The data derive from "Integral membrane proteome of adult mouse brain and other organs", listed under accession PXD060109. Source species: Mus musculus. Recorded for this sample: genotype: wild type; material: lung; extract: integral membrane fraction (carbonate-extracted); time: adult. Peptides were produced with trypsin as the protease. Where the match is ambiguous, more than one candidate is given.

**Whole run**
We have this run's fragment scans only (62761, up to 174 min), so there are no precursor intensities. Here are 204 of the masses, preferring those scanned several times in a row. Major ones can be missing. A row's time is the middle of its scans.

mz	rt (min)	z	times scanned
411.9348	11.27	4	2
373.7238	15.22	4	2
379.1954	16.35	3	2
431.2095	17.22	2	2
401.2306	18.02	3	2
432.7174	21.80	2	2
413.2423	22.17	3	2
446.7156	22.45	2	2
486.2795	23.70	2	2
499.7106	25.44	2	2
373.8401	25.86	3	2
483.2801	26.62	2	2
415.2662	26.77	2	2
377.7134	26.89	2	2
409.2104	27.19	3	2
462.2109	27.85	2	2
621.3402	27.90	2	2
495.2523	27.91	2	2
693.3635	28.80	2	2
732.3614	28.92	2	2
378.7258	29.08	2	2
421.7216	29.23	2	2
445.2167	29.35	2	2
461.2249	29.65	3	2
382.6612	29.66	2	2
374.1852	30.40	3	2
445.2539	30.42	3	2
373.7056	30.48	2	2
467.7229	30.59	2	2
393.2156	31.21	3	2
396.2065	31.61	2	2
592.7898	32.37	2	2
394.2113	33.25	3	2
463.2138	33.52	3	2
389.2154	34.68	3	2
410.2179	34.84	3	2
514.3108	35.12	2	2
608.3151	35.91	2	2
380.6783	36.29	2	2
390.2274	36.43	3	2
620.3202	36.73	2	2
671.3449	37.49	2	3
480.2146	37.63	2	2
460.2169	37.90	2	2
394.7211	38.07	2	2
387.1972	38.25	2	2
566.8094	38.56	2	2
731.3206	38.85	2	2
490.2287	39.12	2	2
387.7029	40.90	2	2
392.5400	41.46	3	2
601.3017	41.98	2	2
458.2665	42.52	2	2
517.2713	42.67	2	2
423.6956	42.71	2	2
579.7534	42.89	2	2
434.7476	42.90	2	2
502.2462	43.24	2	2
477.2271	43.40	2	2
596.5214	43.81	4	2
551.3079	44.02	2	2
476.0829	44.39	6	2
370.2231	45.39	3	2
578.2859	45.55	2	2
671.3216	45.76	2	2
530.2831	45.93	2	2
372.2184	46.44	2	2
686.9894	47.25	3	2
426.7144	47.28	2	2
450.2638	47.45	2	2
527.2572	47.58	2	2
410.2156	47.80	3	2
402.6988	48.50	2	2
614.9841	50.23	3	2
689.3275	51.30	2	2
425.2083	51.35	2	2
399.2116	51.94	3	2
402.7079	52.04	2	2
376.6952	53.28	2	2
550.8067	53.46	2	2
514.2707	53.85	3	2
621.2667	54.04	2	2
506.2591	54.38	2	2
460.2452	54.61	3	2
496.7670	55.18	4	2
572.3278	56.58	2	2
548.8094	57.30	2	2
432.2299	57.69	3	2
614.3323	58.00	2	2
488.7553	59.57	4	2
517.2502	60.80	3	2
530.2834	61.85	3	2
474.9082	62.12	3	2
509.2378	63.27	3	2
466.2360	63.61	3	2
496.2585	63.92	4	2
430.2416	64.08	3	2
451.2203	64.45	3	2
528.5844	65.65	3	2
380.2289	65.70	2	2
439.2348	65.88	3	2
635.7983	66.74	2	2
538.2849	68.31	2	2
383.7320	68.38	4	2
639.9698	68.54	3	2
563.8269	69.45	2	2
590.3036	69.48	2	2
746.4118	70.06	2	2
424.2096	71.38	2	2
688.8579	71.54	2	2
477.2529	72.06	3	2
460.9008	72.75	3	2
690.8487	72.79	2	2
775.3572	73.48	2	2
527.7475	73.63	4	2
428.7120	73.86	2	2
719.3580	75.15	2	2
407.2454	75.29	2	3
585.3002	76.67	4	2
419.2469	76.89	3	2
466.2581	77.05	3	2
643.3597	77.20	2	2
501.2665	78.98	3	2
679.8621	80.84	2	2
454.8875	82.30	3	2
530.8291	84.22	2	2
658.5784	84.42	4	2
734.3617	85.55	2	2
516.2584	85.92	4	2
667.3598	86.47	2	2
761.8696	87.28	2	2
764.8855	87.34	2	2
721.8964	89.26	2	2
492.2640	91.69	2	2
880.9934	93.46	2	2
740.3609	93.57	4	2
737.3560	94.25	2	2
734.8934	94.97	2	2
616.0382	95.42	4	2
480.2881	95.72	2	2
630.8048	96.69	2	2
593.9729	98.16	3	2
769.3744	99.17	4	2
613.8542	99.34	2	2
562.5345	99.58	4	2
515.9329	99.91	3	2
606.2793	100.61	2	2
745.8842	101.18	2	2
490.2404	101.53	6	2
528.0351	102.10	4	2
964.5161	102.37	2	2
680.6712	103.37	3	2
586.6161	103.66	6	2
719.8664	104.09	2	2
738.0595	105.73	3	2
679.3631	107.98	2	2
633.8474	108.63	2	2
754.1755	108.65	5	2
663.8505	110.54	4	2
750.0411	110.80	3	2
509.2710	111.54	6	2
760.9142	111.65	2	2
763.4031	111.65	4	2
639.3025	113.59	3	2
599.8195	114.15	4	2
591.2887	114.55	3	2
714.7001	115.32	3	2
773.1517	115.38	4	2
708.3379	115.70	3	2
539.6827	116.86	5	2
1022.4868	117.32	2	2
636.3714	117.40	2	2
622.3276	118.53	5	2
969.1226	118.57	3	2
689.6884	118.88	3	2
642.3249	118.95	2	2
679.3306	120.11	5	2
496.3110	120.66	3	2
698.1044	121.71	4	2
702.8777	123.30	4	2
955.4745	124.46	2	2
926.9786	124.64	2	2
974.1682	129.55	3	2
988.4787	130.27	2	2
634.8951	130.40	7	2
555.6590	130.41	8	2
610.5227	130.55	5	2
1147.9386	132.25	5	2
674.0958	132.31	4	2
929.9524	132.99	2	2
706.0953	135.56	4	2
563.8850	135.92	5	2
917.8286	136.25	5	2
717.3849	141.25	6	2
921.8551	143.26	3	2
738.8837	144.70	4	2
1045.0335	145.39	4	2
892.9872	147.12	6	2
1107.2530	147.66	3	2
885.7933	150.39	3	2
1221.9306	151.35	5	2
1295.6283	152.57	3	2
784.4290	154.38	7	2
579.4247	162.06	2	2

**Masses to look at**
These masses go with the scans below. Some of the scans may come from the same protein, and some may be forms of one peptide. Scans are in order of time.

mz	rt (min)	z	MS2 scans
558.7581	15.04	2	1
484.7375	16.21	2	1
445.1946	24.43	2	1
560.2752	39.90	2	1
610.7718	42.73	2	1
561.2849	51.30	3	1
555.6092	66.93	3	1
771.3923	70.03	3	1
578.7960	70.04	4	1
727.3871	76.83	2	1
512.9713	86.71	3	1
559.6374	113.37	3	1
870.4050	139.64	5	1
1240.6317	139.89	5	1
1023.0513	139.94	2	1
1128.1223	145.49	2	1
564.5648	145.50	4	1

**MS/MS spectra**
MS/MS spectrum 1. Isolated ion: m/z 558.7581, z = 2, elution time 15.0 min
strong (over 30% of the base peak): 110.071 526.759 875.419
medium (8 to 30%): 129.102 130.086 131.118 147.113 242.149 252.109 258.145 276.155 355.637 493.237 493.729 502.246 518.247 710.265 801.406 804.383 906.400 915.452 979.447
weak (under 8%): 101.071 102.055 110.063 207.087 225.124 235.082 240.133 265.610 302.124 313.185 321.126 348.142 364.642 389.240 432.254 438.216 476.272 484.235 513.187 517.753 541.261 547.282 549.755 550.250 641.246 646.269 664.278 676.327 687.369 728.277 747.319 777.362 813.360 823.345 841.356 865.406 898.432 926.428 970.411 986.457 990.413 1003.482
Explained peaks:
mz,ion
147.113,y1 +K
276.155,y2 +E
389.240,y3 +L
476.272,y4 +S
865.406,y7 +NM(+15.99)Q
979.447,y8 +N
252.109,b2 +HN
513.187,b4 +NM(+15.99)
641.246,b5 +Q
321.126,b5++
728.277,b6 +S
364.642,b6++
841.356,b7 +L
970.411,b8 +E
129.102,y1-H2O
130.086,y1-NH3
258.145,y2-H2O
687.369,y6-CH4SO
801.406,y7-CH4SO
915.452,y8-CH4SO
235.082,b2-NH3
348.142,b3-H2O
664.278,b6-CH4SO
710.265,b6-H2O
355.637,b6-H2O++
777.362,b7-CH4SO
823.345,b7-H2O
906.400,b8-CH4SO
526.759,p-CH4SO++
549.755,p-H2O++
550.250,p-NH3++
101.071,imm(Q)
102.055,imm(E)
110.071,imm(H)
Best candidate: HNNM(+15.99)QSLEK
Est. probability: 0.99
Alternative assignments: n/a

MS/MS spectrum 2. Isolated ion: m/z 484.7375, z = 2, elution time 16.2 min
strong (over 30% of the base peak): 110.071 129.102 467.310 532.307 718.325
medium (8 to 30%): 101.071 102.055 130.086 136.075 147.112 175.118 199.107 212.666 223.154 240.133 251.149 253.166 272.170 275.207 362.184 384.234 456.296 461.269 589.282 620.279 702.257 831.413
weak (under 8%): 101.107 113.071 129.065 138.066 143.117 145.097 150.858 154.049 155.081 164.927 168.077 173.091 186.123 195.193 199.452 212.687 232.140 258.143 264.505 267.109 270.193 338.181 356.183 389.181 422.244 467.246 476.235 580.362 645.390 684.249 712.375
Explained peaks:
mz,ion
175.118,y1 +R
338.181,y2 +Y
589.282,y4 +HN
718.325,y5 +E
831.413,y6 +L
251.149,b2 +HL
362.184,b3-H2O
223.154,a2
102.055,imm(E)
110.071,imm(H)
136.075,imm(Y)
Best candidate: HLEHNYR
Est. probability: 0.99
Alternative assignments: n/a

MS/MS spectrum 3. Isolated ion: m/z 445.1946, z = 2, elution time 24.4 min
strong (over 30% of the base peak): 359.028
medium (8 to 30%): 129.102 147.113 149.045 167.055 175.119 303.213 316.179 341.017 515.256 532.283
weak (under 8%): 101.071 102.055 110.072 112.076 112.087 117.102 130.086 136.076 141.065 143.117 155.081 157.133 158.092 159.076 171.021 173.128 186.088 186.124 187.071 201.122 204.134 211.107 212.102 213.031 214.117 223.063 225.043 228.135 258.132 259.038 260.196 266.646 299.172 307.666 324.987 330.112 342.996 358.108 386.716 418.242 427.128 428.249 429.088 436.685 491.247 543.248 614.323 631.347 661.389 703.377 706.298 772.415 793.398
Explained peaks:
mz,ion
175.119,y1 +R
303.213,y2 +K
418.242,y3 +D
532.283,y4 +N
266.646,y4++
631.347,y5 +V
316.179,y5++
259.038,b2 +C(+39.99)D
358.108,b3 +V
158.092,y1-NH3
515.256,y4-NH3
258.132,y4-NH3++
614.323,y5-NH3
307.666,y5-NH3++
330.112,a3
436.685,p-NH3++
112.087,imm(R-NH3)
Best candidate: C(+39.99)DVNDKR
Est. probability: 0.75
Alternative assignments: n/a

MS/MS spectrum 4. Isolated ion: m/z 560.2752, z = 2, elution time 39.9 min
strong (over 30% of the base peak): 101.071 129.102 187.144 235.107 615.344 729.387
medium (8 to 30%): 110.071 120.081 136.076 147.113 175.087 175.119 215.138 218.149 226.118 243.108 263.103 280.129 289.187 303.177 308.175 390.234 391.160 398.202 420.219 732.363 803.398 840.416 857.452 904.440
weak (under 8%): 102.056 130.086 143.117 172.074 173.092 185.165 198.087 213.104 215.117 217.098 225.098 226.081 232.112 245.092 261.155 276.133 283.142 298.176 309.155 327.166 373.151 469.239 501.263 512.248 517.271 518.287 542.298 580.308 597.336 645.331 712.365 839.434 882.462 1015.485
Explained peaks:
mz,ion
147.113,y1 +K
218.149,y2 +A
289.187,y3 +A
390.234,y4 +T
518.287,y5 +Q
615.344,y6 +P
308.175,y6++
729.387,y7 +N
857.452,y8 +Q
263.103,b2 +DF
391.160,b3 +Q
129.102,y1-H2O
130.086,y1-NH3
501.263,y5-NH3
597.336,y6-H2O
712.365,y7-NH3
839.434,y8-H2O
840.416,y8-NH3
420.219,y8-H2O++
245.092,b2-H2O
373.151,b3-H2O
235.107,a2
173.092,internal TA
226.118,internal PQ
243.108,internal QN
276.133,internal FQ
309.155,internal PQT-H2O
327.166,internal PQT
398.202,internal PQTA
469.239,internal PQTAA
101.071,imm(Q)
120.081,imm(F)
Best candidate: DFQNPQTAAK
Est. probability: 0.99
Alternative assignments: n/a

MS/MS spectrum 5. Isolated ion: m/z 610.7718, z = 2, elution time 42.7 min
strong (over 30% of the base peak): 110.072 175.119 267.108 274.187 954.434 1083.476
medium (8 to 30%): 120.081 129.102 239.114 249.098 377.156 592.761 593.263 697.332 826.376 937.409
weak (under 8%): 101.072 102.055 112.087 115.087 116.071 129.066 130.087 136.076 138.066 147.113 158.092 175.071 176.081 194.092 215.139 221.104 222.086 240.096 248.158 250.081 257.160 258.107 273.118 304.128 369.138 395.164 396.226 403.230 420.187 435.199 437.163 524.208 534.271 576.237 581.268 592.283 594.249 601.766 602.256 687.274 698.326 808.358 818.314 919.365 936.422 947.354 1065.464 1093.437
Explained peaks:
mz,ion
175.119,y1 +R
274.187,y2 +V
403.230,y3 +E
534.271,y4 +M
697.332,y5 +Y
826.376,y6 +E
954.434,y7 +Q
1083.476,y8 +E
267.108,b2 +HE
395.164,b3 +Q
524.208,b4 +E
687.274,b5 +Y
818.314,b6 +M
947.354,b7 +E
158.092,y1-NH3
257.160,y2-NH3
808.358,y6-H2O
936.422,y7-H2O
937.409,y7-NH3
1065.464,y8-H2O
249.098,b2-H2O
377.156,b3-H2O
239.114,a2
919.365,a7
601.766,p-H2O++
602.256,p-NH3++
240.096,internal EQ-H2O
258.107,internal EQ
101.072,imm(Q)
102.055,imm(E)
110.072,imm(H)
112.087,imm(R-NH3)
136.076,imm(Y)
Best candidate: HEQEYMEVR
Est. probability: 0.99
Alternative assignments: n/a

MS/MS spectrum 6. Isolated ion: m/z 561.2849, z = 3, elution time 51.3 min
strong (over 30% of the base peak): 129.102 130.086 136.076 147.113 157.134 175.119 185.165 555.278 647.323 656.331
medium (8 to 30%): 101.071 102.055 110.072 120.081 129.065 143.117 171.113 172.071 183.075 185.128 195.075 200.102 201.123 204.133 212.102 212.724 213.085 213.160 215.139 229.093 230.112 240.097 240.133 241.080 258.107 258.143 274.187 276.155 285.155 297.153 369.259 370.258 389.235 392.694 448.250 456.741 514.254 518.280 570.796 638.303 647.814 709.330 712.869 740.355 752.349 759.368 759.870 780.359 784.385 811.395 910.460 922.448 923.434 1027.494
Explained peaks:
mz,ion
147.113,y1 +K
276.155,y2 +E
389.235,y3 +L
518.280,y4 +E
647.323,y5 +E
784.385,y6 +H
392.694,y6++
456.741,y7++ +K
1027.494,y8 +D
514.254,y8++
570.796,y9++ +L
656.331,y11++ +GN
712.869,y12++ +I
258.107,b2 +QE
129.102,y1-H2O
130.086,y1-NH3
258.143,y2-H2O
647.814,y11-NH3++
240.097,b2-H2O
241.080,b2-NH3
752.349,b7-H2O
759.368,b13-H2O++
101.071,a1
230.112,a2
555.278,p-H2O+++
143.117,internal IG-CO
171.113,internal IG
172.071,internal GN
285.155,internal IGN
102.055,imm(E)
110.072,imm(H)
759.870,b13-H2O++ isotope
Best candidate: QEIGNLDKHEELEK
Est. probability: 0.99
Alternative assignments: n/a

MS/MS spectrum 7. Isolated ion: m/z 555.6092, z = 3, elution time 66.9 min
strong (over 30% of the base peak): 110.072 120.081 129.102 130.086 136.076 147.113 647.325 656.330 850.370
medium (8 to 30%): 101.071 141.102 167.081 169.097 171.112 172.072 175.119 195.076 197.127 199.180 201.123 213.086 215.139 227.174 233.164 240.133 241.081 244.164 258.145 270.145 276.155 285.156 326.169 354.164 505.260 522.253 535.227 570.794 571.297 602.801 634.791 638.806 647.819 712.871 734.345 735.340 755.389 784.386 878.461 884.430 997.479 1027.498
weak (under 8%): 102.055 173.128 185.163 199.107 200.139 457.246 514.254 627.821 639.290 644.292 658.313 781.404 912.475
Against scan 6, the neutral mass is about 17.03 Da lighter. The peaks in common include that scan's y2, y5, y6, y8, y8++, y9++, y11++ and y12++. Shifted by that mass: scan 6's b2 to 241.081.
Explained peaks:
mz,ion
147.113,y1 +K
276.155,y2 +E
647.325,y5 +EEL
784.386,y6 +H
912.475,y7 +K
1027.498,y8 +D
514.254,y8++
570.794,y9++ +L
627.821,y10++ +N
656.330,y11++ +G
712.871,y12++ +I
241.081,b2 +(-17.03)-QE
354.164,b3 +I
129.102,y1-H2O
130.086,y1-NH3
258.145,y2-H2O
647.819,y11-NH3++
213.086,a2
326.169,a3
285.156,internal IGN
101.071,imm(Q)
102.055,imm(E)
110.072,imm(H)
571.297,y9++ isotope
Best candidate: (-17.03)-QEIGNLDKHEELEK
Est. probability: 0.99
Alternative assignments: n/a

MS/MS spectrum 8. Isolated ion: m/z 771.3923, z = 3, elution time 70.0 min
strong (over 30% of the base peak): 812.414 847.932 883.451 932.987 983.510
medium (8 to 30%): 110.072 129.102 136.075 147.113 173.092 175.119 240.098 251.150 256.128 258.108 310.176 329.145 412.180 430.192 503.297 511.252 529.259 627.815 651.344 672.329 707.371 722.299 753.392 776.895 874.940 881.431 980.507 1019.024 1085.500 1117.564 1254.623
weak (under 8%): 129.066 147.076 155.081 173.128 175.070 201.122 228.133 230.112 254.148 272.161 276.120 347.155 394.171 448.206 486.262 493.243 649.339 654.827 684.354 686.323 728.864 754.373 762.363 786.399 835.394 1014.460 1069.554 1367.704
Explained peaks:
mz,ion
147.113,y1 +K
310.176,y2 +Y
651.344,y6
881.431,y8 +TE
980.507,y9 +V
1117.564,y10 +H
1254.623,y11 +H
627.815,y11++
1367.704,y12 +I
684.354,y12++
776.895,y14++ +GQ
812.414,y15++ +A
847.932,y16++ +A
883.451,y17++ +A
932.987,y18++ +V
983.510,y19++ +T
1019.024,y20++ +A
1069.554,y21++ +T
175.070,b2 +SS
276.120,b3 +T
347.155,b4 +A
448.206,b5 +T
129.102,y1-H2O
874.940,y17-NH3++
258.108,b3-H2O
329.145,b4-H2O
430.192,b5-H2O
529.259,b6-H2O
707.371,b15-H2O++
147.076,a2
129.066,internal AG
155.081,internal TA-H2O
173.092,internal TA
173.128,internal TV-CO
201.122,internal TV
228.133,internal GGL
251.150,internal IH
254.148,internal ATV-H2O
272.161,internal ATV
110.072,imm(H)
136.075,imm(Y)
Best candidate: SSTATVAAAGQIHHVTENGGLYK
Est. probability: 0.99
Alternative assignments: n/a

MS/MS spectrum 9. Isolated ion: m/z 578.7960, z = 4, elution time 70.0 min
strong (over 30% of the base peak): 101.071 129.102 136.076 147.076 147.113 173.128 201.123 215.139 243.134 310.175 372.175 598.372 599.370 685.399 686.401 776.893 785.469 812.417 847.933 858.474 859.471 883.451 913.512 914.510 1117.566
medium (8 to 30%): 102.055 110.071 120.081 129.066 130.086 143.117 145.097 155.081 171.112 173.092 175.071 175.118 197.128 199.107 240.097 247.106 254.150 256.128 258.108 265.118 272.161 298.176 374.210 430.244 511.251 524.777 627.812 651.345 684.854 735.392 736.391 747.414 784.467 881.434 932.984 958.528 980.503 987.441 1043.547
Same neutral mass as scan 8, in a different charge state and at about the same time. Recurring here: scan 8's y9, y10, y11++, y14++, y15++, y16++, y17++ and y18++.
Explained peaks:
mz,ion
147.113,y1 +K
310.175,y2 +Y
651.345,y6
881.434,y8 +TE
980.503,y9 +V
1117.566,y10 +H
627.812,y11++ +H
776.893,y14++ +GQI
812.417,y15++ +A
847.933,y16++ +A
883.451,y17++ +A
932.984,y18++ +V
175.071,b2 +SS
129.102,y1-H2O
130.086,y1-NH3
258.108,b3-H2O
147.076,a2
254.150,internal ATV-H2O
272.161,internal ATV
101.071,imm(Q)
102.055,imm(E)
110.071,imm(H)
136.076,imm(Y)
Best candidate: SSTATVAAAGQIHHVTENGGLYK
Est. probability: 0.99
Alternative assignments: n/a

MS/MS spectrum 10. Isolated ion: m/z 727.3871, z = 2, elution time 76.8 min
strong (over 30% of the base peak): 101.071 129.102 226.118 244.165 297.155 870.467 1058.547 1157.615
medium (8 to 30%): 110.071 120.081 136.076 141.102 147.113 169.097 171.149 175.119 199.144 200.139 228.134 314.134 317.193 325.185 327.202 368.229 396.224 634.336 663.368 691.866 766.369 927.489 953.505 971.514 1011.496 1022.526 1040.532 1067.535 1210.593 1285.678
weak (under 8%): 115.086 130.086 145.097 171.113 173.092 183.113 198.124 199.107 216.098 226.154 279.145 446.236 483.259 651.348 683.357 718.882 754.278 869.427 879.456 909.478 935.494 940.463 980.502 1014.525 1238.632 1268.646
Explained peaks: none
Best candidate: no peptide assigned
A peptide near this m/z would explain some peaks: TASQSTLDYIAER/2 at m/z 727.86, with b2 173.092, y1 175.119, y5 651.348, y6 766.369, y7 879.456, y8 980.502, y9 1067.535

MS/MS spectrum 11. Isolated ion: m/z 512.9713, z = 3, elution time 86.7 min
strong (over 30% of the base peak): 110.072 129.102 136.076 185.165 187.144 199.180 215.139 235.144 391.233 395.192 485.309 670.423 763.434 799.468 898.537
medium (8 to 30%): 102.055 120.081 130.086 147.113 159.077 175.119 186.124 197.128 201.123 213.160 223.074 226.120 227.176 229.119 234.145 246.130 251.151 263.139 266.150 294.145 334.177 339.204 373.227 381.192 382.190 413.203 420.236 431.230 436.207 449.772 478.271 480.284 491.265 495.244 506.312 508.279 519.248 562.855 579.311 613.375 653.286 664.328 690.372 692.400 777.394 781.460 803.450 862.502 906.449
Explained peaks: none
Best candidate: unidentified

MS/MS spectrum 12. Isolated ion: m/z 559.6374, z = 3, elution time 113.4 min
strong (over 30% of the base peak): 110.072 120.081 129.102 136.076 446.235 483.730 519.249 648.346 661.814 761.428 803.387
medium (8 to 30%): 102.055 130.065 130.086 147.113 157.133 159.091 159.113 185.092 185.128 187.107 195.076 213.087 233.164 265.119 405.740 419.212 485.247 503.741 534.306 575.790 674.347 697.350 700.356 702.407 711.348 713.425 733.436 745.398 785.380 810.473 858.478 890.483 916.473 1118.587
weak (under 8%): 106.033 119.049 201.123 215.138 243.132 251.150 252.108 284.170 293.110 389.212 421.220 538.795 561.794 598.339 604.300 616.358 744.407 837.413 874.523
Explained peaks:
mz,ion
147.113,y1 +K
389.212,y4 +GGQ
446.235,y5 +G
674.347,y7 +DI
803.387,y8 +E
916.473,y9 +L
421.220,b3 +RYT
534.306,b4 +L
648.346,b5 +N
761.428,b6 +I
874.523,b7 +L
1118.587,b9 +ED
129.102,y1-H2O
130.086,y1-NH3
785.380,y8-H2O
744.407,b6-NH3
733.436,a6
102.055,imm(E)
136.076,imm(Y)
Best candidate: RYTLNILEDIGGGQK
Est. probability: 0.99
Alternative assignments: n/a
Likely interfering peptide: RGANPGFHEAIGDVLALSVSTPAHLHK/5 at m/z 559.70, with y2 284.170, b7 700.356, y6 702.407, b8 837.413, y8 890.483

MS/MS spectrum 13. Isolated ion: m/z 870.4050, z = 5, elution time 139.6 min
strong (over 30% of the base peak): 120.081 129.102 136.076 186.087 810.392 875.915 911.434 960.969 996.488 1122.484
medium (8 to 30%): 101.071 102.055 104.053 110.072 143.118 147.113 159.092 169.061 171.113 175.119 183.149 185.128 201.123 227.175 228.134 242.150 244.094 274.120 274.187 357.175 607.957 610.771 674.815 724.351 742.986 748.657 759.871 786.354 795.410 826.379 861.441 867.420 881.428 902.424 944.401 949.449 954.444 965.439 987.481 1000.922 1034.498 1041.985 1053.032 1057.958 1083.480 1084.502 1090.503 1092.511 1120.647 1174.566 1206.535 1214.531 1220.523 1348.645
Compared with scan 5, this peptide measures about 3127.46 Da heavier. The peaks in common include scan 5's y1, y2, y6, y7 and y8.
Explained peaks:
mz,ion
175.119,y1 +R
274.187,y2 +V
826.379,y6
954.444,y7 +Q
1083.480,y8 +E
1220.523,y9 +H
610.771,y9++
1348.645,y10 +K
674.815,y10++
724.351,y11++ +V
759.871,y12++ +A
810.392,y13++ +T
875.915,y14++ +M
911.434,y15++ +A
607.957,y15+++
960.969,y16++ +V
996.488,y17++ +A
1053.032,y18++ +L
1174.566,y20++ +NE
186.087,b2 +GQ
944.401,b16++
1000.922,b17++ +I
1057.958,b18++ +N
1122.484,b19++ +E
748.657,b19+++
786.354,b20+++ +L
1214.531,b21++ +A
902.424,y15-H2O++
987.481,y17-H2O++
169.061,b2-NH3
143.118,internal AV-CO
171.113,internal AV
185.128,internal LA
228.134,internal IN
242.150,internal AVA
244.094,internal QD
357.175,internal INE
101.071,imm(Q)
102.055,imm(E)
104.053,imm(M)
110.072,imm(H)
136.076,imm(Y)
Best candidate: GQDM(+15.99)ETEAHQNKLEEMINELAVAMTAVKHEQEYMEVR
Est. probability: 0.55
Alternative assignments: GQDMETEAHQNKLEEM(+15.99)INELAVAMTAVKHEQEYMEVR, probability 0.45

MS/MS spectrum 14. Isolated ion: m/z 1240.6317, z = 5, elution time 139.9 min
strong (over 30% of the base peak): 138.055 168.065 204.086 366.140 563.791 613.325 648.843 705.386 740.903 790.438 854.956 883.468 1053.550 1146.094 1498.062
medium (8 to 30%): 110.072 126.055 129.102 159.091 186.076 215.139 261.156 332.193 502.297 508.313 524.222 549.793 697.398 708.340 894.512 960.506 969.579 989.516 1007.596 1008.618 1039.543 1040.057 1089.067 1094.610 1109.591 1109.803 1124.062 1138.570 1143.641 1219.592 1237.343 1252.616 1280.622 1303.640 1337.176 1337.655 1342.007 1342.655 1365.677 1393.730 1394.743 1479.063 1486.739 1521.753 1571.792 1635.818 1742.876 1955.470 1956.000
Explained peaks: none
Best candidate: unassigned

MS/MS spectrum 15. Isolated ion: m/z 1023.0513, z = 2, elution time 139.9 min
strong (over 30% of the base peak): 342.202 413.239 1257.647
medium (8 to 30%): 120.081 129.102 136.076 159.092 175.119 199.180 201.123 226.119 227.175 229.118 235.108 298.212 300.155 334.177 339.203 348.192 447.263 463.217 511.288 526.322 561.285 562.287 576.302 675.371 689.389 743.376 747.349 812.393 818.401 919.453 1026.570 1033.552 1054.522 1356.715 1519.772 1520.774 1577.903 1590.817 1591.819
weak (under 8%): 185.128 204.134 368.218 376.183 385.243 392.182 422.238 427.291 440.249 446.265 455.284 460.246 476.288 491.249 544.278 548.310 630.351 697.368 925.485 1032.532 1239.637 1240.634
Explained peaks:
mz,ion
204.134,y2 +GK
446.265,y4 +LE
561.285,y5 +D
818.401,y7 +AW
919.453,y8 +T
1032.532,y9 +I
1257.647,y11 +PQ
1356.715,y12 +V
1519.772,y13 +Y
1590.817,y14 +A
229.118,b2 +LD
342.202,b3 +L
455.284,b4 +I
526.322,b5 +A
689.389,b6 +Y
129.102,y1-H2O
1239.637,y11-H2O
1240.634,y11-NH3
201.123,a2
427.291,a4
185.128,internal IA
199.180,internal LI-CO
226.119,internal PQ
227.175,internal LI
235.108,internal AY
298.212,internal LIA
300.155,internal LEG
334.177,internal AYV
339.203,internal PQI
348.192,internal IAY
413.239,internal DLIA
440.249,internal PQIT
447.263,internal IAYV
511.288,internal PQITA
697.368,internal PQITAW
136.076,imm(Y)
159.092,imm(W)
1520.774,y13 isotope
1591.819,y14 isotope
Best candidate: LDLIAYVPQITAWDLEGK
Est. probability: 0.99
Alternative assignments: n/a

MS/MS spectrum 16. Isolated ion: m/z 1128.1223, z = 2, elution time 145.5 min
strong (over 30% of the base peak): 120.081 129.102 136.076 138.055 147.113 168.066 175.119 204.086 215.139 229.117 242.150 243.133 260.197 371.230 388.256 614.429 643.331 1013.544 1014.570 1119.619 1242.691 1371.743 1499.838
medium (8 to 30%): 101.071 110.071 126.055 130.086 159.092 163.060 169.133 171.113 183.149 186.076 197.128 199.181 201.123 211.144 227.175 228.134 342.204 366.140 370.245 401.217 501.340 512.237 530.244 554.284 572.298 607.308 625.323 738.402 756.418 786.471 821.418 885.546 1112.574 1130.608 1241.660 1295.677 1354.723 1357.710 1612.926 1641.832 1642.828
Explained peaks:
mz,ion
147.113,y1 +K
260.197,y2 +L
388.256,y3 +Q
501.340,y4 +L
614.429,y5 +L
786.471,y7 +GD
885.546,y8 +V
1014.570,y9 +E
1242.691,y11 +ID
1371.743,y12 +E
1499.838,y13 +K
1612.926,y14 +L
243.133,b2 +EI
572.298,b5 +LDT
643.331,b6 +A
756.418,b7 +L
1013.544,b9 +KE
1241.660,b11 +ID
1641.832,b15
821.418,b15++
129.102,y1-H2O
130.086,y1-NH3
370.245,y3-H2O
371.230,y3-NH3
1112.574,y10-NH3
1354.723,y12-NH3
554.284,b5-H2O
625.323,b6-H2O
738.402,b7-H2O
215.139,a2
1119.619,p-NH3++
199.181,internal IL-CO
201.123,internal LD-CO
227.175,internal IL
229.117,internal LD
242.150,internal LQ
342.204,internal ILD
101.071,imm(Q)
1642.828,b15 isotope
Best candidate: EILDTALKEIDEVGDLLQLK
Est. probability: 0.99
Alternative assignments: n/a

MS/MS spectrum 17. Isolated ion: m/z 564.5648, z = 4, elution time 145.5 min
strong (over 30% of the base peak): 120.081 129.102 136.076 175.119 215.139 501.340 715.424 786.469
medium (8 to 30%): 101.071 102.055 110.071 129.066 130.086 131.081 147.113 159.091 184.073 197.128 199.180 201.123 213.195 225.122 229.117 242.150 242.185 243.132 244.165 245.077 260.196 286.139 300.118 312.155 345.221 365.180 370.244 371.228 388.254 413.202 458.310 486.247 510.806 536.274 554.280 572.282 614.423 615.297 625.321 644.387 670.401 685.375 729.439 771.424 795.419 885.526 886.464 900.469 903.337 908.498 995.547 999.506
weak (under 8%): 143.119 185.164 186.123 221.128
Same neutral mass as scan 16, in a different charge state and at about the same time. Shared peaks include scan 16's b2, y1, y2, y3, y4, y5, y7 and y8.
Explained peaks:
mz,ion
147.113,y1 +K
260.196,y2 +L
388.254,y3 +Q
501.340,y4 +L
614.423,y5 +L
729.439,y6 +D
786.469,y7 +G
885.526,y8 +V
243.132,b2 +EI
572.282,b5 +LDT
129.102,y1-H2O
130.086,y1-NH3
242.185,y2-H2O
370.244,y3-H2O
371.228,y3-NH3
225.122,b2-H2O
554.280,b5-H2O
625.321,b6-H2O
995.547,b9-H2O
102.055,a1
215.139,a2
286.139,internal EVG
101.071,imm(Q)
Best candidate: EILDTALKEIDEVGDLLQLK
Est. probability: 0.99
Alternative assignments: n/a

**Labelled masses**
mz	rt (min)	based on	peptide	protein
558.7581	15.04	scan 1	HNNM(+15.99)QSLEK	Sptlc2
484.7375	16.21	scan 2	HLEHNYR	Lpgat1
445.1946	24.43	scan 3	C(+39.99)DVNDKR (uncertain)	Rab8a, if the peptide is right
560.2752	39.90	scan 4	DFQNPQTAAK	Upk3b
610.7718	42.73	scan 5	HEQEYMEVR	Tmed2
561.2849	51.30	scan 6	QEIGNLDKHEELEK	Sptlc2
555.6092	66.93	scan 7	(-17.03)-QEIGNLDKHEELEK	Sptlc2
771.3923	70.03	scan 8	SSTATVAAAGQIHHVTENGGLYK	Sptlc2
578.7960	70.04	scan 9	SSTATVAAAGQIHHVTENGGLYK	Sptlc2
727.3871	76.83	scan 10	unknown	-
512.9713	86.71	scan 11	unknown	-
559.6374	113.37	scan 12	RYTLNILEDIGGGQK	Lcp1
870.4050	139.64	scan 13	GQDM(+15.99)ETEAHQNKLEEMINELAVAMTAVKHEQEYMEVR (site uncertain)	Tmed2
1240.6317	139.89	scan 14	unknown	-
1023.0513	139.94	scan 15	LDLIAYVPQITAWDLEGK	Upk3b
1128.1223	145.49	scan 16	EILDTALKEIDEVGDLLQLK	Sptlc2
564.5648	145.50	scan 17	EILDTALKEIDEVGDLLQLK	Sptlc2

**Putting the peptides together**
- Scans 1, 6, 7, 8, 9, 16 and 17: 4 peptides of Serine palmitoyltransferase 2 (Sptlc2, P97363). These scans cover residues 32-54, 206-219, 280-288 and 517-536 of its 560 residues.
- Scans 4 and 15: 2 peptides of Uroplakin-3b (Upk3b, Q80YF6). These scans cover residues 27-44 and 81-90 of its 275 residues.
- Scans 5 and 13: 2 peptides of Transmembrane emp24 domain-containing protein 2 (Tmed2, Q9R0Q3). These scans cover residues 118-154 of its 201 residues.